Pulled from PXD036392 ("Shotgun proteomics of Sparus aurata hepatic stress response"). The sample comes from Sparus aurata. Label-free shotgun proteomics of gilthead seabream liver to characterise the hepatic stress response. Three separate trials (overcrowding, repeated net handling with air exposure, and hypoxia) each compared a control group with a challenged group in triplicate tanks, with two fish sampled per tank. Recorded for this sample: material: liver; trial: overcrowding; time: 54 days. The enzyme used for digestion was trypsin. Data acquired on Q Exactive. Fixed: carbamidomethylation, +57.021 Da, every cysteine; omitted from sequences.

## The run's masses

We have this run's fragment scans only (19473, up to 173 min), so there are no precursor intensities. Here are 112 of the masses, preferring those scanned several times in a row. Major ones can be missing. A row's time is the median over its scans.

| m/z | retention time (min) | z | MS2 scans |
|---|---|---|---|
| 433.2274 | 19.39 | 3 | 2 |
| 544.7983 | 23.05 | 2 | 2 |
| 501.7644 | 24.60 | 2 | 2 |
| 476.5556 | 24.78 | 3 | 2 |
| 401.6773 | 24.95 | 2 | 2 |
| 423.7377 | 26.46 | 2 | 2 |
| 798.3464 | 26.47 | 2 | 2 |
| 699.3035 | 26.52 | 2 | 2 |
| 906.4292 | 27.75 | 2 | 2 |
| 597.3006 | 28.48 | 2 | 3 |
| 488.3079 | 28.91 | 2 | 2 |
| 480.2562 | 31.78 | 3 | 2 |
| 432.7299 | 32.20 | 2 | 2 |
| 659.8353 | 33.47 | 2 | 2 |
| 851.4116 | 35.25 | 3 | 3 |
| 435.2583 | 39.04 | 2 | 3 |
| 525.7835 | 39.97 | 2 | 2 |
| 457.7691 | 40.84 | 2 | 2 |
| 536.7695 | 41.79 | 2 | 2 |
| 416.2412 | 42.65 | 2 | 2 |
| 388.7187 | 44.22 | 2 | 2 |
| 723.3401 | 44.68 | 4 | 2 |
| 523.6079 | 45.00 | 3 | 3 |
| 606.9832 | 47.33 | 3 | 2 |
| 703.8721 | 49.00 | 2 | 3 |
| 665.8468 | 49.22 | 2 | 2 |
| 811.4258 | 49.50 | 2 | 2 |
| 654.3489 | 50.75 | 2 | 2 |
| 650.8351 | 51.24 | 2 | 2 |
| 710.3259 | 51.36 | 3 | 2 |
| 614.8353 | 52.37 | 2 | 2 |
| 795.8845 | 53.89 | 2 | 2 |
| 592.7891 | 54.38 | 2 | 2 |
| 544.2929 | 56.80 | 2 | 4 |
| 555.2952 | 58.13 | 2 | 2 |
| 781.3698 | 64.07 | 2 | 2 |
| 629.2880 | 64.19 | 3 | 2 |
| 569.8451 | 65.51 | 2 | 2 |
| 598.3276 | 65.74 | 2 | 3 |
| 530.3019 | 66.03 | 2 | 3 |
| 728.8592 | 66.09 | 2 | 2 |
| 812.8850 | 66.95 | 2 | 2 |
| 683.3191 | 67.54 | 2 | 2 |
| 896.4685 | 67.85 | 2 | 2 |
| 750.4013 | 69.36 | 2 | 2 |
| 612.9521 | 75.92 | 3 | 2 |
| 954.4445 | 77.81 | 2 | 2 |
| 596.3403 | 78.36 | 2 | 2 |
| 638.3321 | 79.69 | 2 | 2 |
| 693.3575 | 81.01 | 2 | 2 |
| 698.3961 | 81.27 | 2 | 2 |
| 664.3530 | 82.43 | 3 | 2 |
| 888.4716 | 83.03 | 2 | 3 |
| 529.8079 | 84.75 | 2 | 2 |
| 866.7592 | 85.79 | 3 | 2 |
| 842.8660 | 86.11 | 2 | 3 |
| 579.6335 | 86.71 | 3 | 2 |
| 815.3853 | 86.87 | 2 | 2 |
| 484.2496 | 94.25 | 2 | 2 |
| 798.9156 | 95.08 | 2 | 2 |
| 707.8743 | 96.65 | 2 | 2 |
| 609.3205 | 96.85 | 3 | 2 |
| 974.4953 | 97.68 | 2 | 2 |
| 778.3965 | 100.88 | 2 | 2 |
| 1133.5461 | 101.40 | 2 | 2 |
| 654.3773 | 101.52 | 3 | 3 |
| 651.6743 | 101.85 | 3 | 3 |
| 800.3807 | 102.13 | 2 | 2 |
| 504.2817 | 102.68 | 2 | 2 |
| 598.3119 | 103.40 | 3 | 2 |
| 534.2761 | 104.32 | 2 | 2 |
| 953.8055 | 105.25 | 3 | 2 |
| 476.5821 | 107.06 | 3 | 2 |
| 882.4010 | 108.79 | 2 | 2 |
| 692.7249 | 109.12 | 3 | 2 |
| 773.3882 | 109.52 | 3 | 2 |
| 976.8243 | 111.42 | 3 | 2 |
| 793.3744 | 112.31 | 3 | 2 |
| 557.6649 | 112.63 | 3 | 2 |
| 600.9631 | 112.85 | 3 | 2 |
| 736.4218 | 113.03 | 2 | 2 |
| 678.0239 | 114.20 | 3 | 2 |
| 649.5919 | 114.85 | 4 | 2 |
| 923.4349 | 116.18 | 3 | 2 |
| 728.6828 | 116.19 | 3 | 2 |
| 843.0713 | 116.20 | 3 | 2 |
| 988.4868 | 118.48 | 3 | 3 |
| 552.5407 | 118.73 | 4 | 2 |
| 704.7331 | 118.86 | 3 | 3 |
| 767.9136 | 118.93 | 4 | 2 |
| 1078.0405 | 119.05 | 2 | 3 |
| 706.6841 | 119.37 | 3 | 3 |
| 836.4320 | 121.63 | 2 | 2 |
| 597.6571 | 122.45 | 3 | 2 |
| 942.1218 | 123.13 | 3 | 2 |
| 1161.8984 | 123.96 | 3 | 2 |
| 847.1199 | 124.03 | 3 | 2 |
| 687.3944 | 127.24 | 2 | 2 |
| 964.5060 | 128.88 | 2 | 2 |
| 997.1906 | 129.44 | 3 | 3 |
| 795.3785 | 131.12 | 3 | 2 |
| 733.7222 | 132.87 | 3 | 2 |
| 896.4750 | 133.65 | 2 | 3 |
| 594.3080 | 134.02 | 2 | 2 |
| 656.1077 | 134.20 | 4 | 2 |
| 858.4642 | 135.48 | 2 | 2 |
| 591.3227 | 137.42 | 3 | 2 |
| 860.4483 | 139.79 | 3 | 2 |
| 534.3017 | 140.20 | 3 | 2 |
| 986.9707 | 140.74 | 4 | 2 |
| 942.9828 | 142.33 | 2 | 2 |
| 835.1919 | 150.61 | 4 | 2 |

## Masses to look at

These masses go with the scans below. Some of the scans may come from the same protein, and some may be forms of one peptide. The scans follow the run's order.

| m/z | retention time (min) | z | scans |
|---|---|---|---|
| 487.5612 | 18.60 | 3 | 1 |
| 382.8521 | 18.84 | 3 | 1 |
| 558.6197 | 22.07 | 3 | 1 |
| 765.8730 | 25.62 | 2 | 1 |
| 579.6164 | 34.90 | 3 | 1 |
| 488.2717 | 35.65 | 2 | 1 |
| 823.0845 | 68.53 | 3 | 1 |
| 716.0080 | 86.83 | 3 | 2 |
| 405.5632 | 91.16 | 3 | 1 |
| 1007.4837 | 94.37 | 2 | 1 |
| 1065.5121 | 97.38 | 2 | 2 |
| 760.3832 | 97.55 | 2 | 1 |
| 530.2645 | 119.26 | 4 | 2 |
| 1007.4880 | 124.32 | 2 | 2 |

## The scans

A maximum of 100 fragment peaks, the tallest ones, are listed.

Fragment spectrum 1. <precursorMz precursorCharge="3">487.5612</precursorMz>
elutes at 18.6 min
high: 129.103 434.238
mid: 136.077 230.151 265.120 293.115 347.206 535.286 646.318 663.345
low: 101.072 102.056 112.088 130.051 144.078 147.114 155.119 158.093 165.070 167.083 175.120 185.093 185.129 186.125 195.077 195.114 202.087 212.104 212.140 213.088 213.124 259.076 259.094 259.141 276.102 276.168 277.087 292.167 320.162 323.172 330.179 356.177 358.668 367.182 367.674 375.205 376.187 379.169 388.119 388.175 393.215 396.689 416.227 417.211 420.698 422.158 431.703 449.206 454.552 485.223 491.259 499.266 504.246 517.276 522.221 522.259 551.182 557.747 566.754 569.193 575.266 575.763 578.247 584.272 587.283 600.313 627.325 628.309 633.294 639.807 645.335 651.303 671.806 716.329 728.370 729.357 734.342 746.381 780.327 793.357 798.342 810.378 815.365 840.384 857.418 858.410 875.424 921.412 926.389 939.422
Assigned peaks:
  175.120 y1 +R
  276.168 y2 +T
  347.206 y3 +A
  434.238 y4 +S
  535.286 y5 +T
  663.345 y6 +Q
  810.378 y7 +M[Oxidation]
  939.422 y8 +E
  230.151 b2 +TK
  393.215 b3 +Y
  522.259 b4 +E
  651.303 b5 +E
  798.342 b6 +M[Oxidation]
  926.389 b7 +Q
  557.747 b9^2+ +TS
  158.093 y1-17
  259.141 y2-17
  330.179 y3-17
  416.227 y4-18
  417.211 y4-17
  517.276 y5-18
  645.335 y6-18
  646.318 y6-17
  323.172 y6-18^2+
  746.381 y7-64
  793.357 y7-17
  396.689 y7-18^2+
  875.424 y8-64
  921.412 y8-18
  671.806 y11-17^2+
  212.140 b2-18
  213.124 b2-17
  375.205 b3-18
  376.187 b3-17
  504.246 b4-18
  633.294 b5-18
  734.342 b6-64
  780.327 b6-18
  259.076 internal EM[Oxidation]-18
  259.094 internal EE
  265.120 internal YE-28
  276.102 internal M[Oxidation]Q
  277.087 internal EM[Oxidation]
  292.167 internal KY
  293.115 internal YE
  422.158 internal YEE
  569.193 internal YEEM[Oxidation]
  101.072 Imm-Q
  102.056 Imm-E
  112.088 Imm-R-17
  136.077 Imm-Y
Interpretation: TKYEEM[Oxidation]QTSATR (confidence 98%)
Source protein: Cytoskeletal type II keratin 8 (A0A1S6JYS2)

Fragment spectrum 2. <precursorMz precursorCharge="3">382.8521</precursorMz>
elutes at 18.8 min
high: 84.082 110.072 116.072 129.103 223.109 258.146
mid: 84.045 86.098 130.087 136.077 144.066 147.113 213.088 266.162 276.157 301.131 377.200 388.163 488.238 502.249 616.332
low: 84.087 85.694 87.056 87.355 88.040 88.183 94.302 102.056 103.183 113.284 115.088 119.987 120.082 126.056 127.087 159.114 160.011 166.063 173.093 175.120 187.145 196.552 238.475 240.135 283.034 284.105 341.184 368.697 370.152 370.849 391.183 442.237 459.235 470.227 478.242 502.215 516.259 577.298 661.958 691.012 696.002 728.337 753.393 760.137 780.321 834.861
Assigned peaks:
  147.113 y1 +K
  276.157 y2 +E
  391.183 y3 +D
  488.238 y4 +P
  616.332 y5 +K
  753.393 y6 +H
  377.200 y6^2+
  502.249 y8^2+ +SY
  144.066 b1 +[Acetyl]-T
  129.103 y1-18
  130.087 y1-17
  258.146 y2-18
  470.227 y4-18
  213.088 b2-18
  116.072 a1
  266.162 internal HK
  301.131 internal YH
  341.184 internal KPD
  370.152 internal SYH-18
  388.163 internal SYH
  478.242 internal HKPD
  516.259 internal SYHK
  84.045 Imm-E-18
  84.082 Imm-K-17
  88.040 Imm-D
  102.056 Imm-E
  110.072 Imm-H
  136.077 Imm-Y
Interpretation: [Acetyl]-TSYHKPDEK (confidence 99%)
Source protein: Transketolase (TKTL2, A0A671UQV0)

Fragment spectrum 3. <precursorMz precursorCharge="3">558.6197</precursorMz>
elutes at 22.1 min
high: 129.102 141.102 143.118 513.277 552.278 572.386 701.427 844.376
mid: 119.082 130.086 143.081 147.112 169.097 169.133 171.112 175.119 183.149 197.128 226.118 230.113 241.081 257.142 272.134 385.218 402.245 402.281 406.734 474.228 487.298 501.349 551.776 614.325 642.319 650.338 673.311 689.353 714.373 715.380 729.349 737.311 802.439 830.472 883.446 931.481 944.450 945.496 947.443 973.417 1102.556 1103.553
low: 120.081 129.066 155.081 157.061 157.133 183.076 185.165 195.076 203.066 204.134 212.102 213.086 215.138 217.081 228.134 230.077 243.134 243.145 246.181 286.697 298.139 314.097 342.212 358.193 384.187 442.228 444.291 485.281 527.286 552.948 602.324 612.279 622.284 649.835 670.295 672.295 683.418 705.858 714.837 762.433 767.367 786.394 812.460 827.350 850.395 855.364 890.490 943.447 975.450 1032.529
Assigned peaks:
  147.112 y1 +K
  246.181 y2 +V
  402.281 y3 +R
  501.349 y4 +V
  572.386 y5 +A
  286.697 y5^2+
  701.427 y6 +E
  830.472 y7 +E
  945.496 y8 +D
  1032.529 y9 +S
  272.134 b2 +RD
  385.218 b3 +I
  513.277 b4 +Q
  257.142 b4^2+
  642.319 b5 +E
  729.349 b6 +S
  844.376 b7 +D
  973.417 b8 +E
  714.837 b12^2+
  129.102 y1-18
  130.086 y1-17
  683.418 y6-18
  342.212 y6-18^2+
  812.460 y7-18
  406.734 y7-18^2+
  827.350 b7-17
  485.281 a4
  614.325 a5
  552.948 prec-17^3+
Interpretation: RDIQESDEEAVRVK (confidence 99%)
Source protein: a variant or close relative of Proteasome 26S subunit, non-ATPase 11b (PSMD11, A0A671XNT5)

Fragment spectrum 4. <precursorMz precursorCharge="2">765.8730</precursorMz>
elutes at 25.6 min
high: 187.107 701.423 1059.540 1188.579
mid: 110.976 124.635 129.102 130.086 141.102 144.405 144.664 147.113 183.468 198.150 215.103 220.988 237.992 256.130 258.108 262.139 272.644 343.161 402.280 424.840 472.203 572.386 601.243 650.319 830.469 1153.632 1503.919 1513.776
Assigned peaks:
  147.113 y1 +K
  402.280 y3 +RV
  572.386 y5 +AV
  701.423 y6 +E
  830.469 y7 +E
  1059.540 y9 +ND
  1188.579 y10 +E
  215.103 b2 +DV
  343.161 b3 +Q
  472.203 b4 +E
  129.102 y1-18
  130.086 y1-17
  650.319 y11-17^2+
  187.107 a2
  258.108 internal QE
Interpretation: DVQENDEEAVRVK (confidence 99%)
Source protein: Proteasome 26S subunit, non-ATPase 11b (PSMD11, A0A671XNT5)

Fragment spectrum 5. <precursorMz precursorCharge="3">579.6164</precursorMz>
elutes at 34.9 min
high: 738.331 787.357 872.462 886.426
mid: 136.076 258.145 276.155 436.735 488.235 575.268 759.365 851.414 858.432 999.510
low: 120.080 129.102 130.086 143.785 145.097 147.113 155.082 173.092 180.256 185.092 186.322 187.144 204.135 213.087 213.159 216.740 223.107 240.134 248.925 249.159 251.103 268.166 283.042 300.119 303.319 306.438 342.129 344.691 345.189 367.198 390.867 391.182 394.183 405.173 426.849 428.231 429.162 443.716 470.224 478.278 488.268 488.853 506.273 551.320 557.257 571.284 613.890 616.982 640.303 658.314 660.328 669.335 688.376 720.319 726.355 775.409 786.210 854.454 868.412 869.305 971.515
Assigned peaks:
  147.113 y1 +K
  276.155 y2 +E
  391.182 y3 +D
  488.235 y4 +P
  575.268 y5 +S
  738.331 y6 +Y
  851.414 y7 +I
  345.189 b3 +TSR
  571.284 b5 +PE
  658.314 b6 +S
  787.357 b7 +E
  394.183 b7^2+
  886.426 b8 +V
  443.716 b8^2+
  999.510 b9 +I
  129.102 y1-18
  130.086 y1-17
  258.145 y2-18
  470.224 y4-18
  557.257 y5-18
  720.319 y6-18
  640.303 b6-18
  868.412 b8-18
  759.365 a7
  858.432 a8
  971.515 a9
  185.092 internal SP
  213.087 internal PD
  213.159 internal VI
  223.107 internal YS-28
  251.103 internal YS
  300.119 internal SPD
  342.129 internal PDE
  429.162 internal SPDE
  136.076 Imm-Y
Interpretation: TSRPESEVIYSPDEK (confidence 99%)
Source protein: Transketolase (TKTL2, A0A671UQV0)

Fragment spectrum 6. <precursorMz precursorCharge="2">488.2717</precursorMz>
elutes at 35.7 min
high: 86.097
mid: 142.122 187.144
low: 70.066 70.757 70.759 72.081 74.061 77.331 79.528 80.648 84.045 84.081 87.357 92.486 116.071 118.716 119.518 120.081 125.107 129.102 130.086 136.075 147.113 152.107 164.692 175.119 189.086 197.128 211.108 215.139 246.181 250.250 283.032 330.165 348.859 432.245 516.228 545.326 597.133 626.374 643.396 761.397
Assigned peaks:
  147.113 y1 +K
  246.181 y2 +V
  432.245 y4 +DA
  545.326 y5 +I
  761.397 y7 +SE
  215.139 b2 +LT
  129.102 y1-18
  130.086 y1-17
  197.128 b2-18
  187.144 a2
  189.086 internal TS
  330.165 internal SEI
  72.081 Imm-V
  74.061 Imm-T
  84.045 Imm-E-18
  84.081 Imm-K-17
  86.097 Imm-L/I
Interpretation: LTSEIDAVK (confidence 99%)
Source protein: Cytoskeletal type II keratin 8 (A0A1S6JYS2)

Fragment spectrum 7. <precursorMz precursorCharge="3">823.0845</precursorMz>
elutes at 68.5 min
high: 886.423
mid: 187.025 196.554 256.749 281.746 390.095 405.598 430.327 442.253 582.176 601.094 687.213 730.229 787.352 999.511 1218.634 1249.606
Relative to scan 5, this peptide measures about 730.40 Da heavier. The peaks in common include scan 5's b7, b8 and b9. Moved by the same mass: scan 5's y4 to 1218.634 (y11 here).
Assigned peaks:
  1218.634 y11
  787.352 b7
  886.423 b8 +V
  999.511 b9 +I
  1249.606 b11 +YS
Interpretation: TSRPESEVIYSPDEKFEVGVAK (confidence 60%)
Source protein: Transketolase (TKTL2, A0A671UQV0), if the peptide is right

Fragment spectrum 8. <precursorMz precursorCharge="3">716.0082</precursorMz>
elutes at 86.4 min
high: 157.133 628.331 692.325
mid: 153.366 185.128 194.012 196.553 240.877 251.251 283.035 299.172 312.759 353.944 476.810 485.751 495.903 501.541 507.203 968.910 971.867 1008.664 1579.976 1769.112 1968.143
Assigned peaks:
  692.325 y6
  185.128 b2 +AI
  299.172 b3 +N
  628.331 y6-64
  157.133 a2
Interpretation: AINISQQSTSYGGFPVDSM[Oxidation]K (confidence 60%)
Source protein: Cytoskeletal type II keratin 8 (A0A1S6JYS2), if the peptide is right

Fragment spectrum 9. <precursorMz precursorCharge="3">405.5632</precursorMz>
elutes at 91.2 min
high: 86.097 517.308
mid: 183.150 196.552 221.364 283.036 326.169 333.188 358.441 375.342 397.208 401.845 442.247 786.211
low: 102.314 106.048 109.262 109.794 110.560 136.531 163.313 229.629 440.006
Assigned peaks:
  333.188 y3 +SAR
  517.308 y5 +LA
  326.169 b3 +PLD
  397.208 b4 +A
  183.150 a2
  86.097 Imm-L/I
Interpretation: PLDASTILASAR (confidence 75%)
Source protein: Transketolase (TKTL2, A0A671UQV0), if the peptide is right

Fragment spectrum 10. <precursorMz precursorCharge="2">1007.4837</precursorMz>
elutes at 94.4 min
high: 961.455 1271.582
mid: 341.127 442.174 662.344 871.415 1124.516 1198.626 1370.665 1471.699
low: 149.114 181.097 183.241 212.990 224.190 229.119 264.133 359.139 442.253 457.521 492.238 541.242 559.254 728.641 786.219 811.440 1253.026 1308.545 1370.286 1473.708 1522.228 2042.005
Assigned peaks:
  492.238 y4
  662.344 y6 +AV
  961.455 y9 +PSD
  1124.516 y10 +Y
  1271.582 y11 +F
  1471.699 y13 +TV
  341.127 internal PTC-18
  359.139 internal PTC
  559.254 internal PTCTV
Interpretation: AIPTCTVFYPSDAVSTER (confidence 90%)
Source protein: Transketolase (TKTL2, A0A671UQV0)

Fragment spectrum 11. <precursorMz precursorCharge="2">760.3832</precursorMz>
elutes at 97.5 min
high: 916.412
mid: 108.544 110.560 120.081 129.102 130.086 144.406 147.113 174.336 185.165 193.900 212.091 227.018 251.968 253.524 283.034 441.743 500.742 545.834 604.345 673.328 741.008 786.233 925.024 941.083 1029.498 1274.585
Assigned peaks:
  147.113 y1 +K
  604.345 y5
  673.328 b5
  916.412 b7 +QD
  1029.498 b8 +L
  1274.585 b10 +MN
  129.102 y1-18
  130.086 y1-17
Interpretation: [Gln->pyro-Glu]-QIREYQDLMNVK (confidence 60%); alternatively [Gln->pyro-Glu]-QLREYQDLMNVK (confidence 30%)
Mass alone cannot separate the I and L versions.
Source protein: Cytoskeletal type II keratin 8 (A0A1S6JYS2)

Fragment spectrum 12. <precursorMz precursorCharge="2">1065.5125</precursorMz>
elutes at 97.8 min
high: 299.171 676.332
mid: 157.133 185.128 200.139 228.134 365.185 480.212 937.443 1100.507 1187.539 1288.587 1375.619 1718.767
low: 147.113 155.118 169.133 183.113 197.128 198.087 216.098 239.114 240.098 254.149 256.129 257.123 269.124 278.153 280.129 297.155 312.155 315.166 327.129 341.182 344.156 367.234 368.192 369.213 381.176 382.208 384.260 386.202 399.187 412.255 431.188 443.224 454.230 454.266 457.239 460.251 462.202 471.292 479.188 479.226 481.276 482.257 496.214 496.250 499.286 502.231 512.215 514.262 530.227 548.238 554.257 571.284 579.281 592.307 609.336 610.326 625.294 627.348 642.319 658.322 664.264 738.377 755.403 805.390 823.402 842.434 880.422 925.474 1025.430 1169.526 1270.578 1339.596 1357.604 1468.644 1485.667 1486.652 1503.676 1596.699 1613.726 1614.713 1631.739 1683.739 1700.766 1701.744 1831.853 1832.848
Assigned peaks:
  147.113 y1 +K
  278.153 y2 +M
  365.185 y3 +S
  480.212 y4 +D
  579.281 y5 +V
  676.332 y6 +P
  823.402 y7 +F
  880.422 y8 +G
  937.443 y9 +G
  1100.507 y10 +Y
  1187.539 y11 +S
  1288.587 y12 +T
  1375.619 y13 +S
  1503.676 y14 +Q
  1631.739 y15 +Q
  1718.767 y16 +S
  1831.853 y17 +I
  185.128 b2 +AI
  299.171 b3 +N
  412.255 b4 +I
  499.286 b5 +S
  627.348 b6 +Q
  755.403 b7 +Q
  842.434 b8 +S
  462.202 y4-18
  658.322 y6-18
  805.390 y7-18
  1169.526 y11-18
  1270.578 y12-18
  1357.604 y13-18
  1485.667 y14-18
  1486.652 y14-17
  1613.726 y15-18
  1614.713 y15-17
  1700.766 y16-18
  1701.744 y16-17
  481.276 b5-18
  482.257 b5-17
  609.336 b6-18
  738.377 b7-17
  925.474 b9-18
  157.133 a2
  384.260 a4
  471.292 a5
  169.133 internal PV-28
  197.128 internal PV
  198.087 internal SQ-18
  200.139 internal IN-28
  216.098 internal SQ
  228.134 internal IN
  257.123 internal QQ
  297.155 internal NIS-18
  312.155 internal PVD
  315.166 internal NIS
  344.156 internal SQQ
  399.187 internal PVDS
  431.188 internal SQQS
  443.224 internal NISQ
  457.239 internal ISQQ
  530.227 internal PVDSM
  1832.848 y17 M+1
Interpretation: AINISQQSTSYGGFPVDSMK (confidence 99%)
Source protein: Cytoskeletal type II keratin 8 (A0A1S6JYS2)

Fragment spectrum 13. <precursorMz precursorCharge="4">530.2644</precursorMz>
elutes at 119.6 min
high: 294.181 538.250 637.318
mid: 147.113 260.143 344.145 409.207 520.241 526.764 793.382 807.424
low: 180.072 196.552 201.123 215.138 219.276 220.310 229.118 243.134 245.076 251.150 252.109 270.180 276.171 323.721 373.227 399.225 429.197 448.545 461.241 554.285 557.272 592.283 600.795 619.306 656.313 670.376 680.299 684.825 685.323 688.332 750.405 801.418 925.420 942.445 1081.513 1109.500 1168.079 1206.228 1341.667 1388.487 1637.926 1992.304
Assigned peaks:
  147.113 y1 +K
  294.181 y2 +F
  409.207 y3 +D
  538.250 y4 +E
  637.318 y5 +V
  750.405 y6 +L
  807.424 y7 +G
  260.143 b2 +MK
  373.227 b3 +L
  688.332 b6 +EAD
  801.418 b7 +L
  526.764 b9^2+ +HN
  592.283 b10^2+ +M
  656.313 b11^2+ +Q
  684.825 b12^2+ +G
  276.171 y2-18
  520.241 y4-18
  619.306 y5-18
  201.123 internal DL-28
  215.138 internal LE-28
  229.118 internal DL
  243.134 internal LE
  245.076 internal ED
  251.150 internal LH
  252.109 internal HN
  270.180 internal GLV
  344.145 internal VED
  399.225 internal GLVE
  429.197 internal LEAD
  685.323 b12^2+ M+1
Interpretation: MKLEADLHNMQGLVEDFK (confidence 99%)
Source protein: Cytoskeletal type II keratin 8 (A0A1S6JYS2)

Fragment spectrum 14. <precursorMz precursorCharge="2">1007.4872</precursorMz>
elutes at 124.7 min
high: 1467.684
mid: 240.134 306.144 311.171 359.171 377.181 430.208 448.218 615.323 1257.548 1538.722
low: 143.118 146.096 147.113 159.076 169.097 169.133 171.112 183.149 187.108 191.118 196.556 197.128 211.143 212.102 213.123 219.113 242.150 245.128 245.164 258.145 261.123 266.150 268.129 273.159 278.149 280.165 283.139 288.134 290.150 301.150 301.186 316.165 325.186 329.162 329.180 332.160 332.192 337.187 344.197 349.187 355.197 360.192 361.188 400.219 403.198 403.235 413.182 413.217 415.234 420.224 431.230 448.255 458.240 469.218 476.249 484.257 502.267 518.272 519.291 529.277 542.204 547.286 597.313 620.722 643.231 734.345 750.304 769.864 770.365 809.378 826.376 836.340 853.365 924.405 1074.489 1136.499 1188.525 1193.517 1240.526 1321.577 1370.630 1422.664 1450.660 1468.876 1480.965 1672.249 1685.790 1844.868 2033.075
Assigned peaks: no assignments
Interpretation: no reliable match

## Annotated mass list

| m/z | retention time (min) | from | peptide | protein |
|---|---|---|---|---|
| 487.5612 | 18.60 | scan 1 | TKYEEM[Oxidation]QTSATR | Cytoskeletal type II keratin 8 (A0A1S6JYS2) |
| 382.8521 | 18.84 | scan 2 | [Acetyl]-TSYHKPDEK | TKTL2 |
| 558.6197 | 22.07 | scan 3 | RDIQESDEEAVRVK | a variant or close relative of PSMD11 |
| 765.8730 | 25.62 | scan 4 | DVQENDEEAVRVK | PSMD11 |
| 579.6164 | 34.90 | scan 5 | TSRPESEVIYSPDEK | TKTL2 |
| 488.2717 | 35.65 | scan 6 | LTSEIDAVK | Cytoskeletal type II keratin 8 (A0A1S6JYS2) |
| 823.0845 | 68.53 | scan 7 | TSRPESEVIYSPDEKFEVGVAK (uncertain) | TKTL2, if the peptide is right |
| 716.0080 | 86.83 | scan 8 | AINISQQSTSYGGFPVDSM[Oxidation]K (uncertain) | Cytoskeletal type II keratin 8 (A0A1S6JYS2), if the peptide is right |
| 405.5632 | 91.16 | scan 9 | PLDASTILASAR (uncertain) | TKTL2, if the peptide is right |
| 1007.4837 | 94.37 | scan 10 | AIPTCTVFYPSDAVSTER | TKTL2 |
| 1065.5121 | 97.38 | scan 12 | AINISQQSTSYGGFPVDSMK | Cytoskeletal type II keratin 8 (A0A1S6JYS2) |
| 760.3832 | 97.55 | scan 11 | [Gln->pyro-Glu]-QIREYQDLMNVK (I or L uncertain) | Cytoskeletal type II keratin 8 (A0A1S6JYS2) |
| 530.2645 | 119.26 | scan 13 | MKLEADLHNMQGLVEDFK | Cytoskeletal type II keratin 8 (A0A1S6JYS2) |
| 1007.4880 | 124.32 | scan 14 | no label | - |

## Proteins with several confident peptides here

- Scans 1, 6, 11, 12 and 13: 5 peptides of Cytoskeletal type II keratin 8 (A0A1S6JYS2). These scans cover residues 189-206, 314-325, 347-355, 400-411 and 438-457 of its 540 residues. Scan 8 may belong here too.
- Scans 2, 5 and 10: 3 peptides of Transketolase (TKTL2, A0A671UQV0). These scans cover residues 2-10, 443-460 and 476-490 of its 626 residues. Scans 7 and 9 may belong here too.
- Scans 3 and 4: 2 peptides of Proteasome 26S subunit, non-ATPase 11b (PSMD11, A0A671XNT5) or of its close relatives.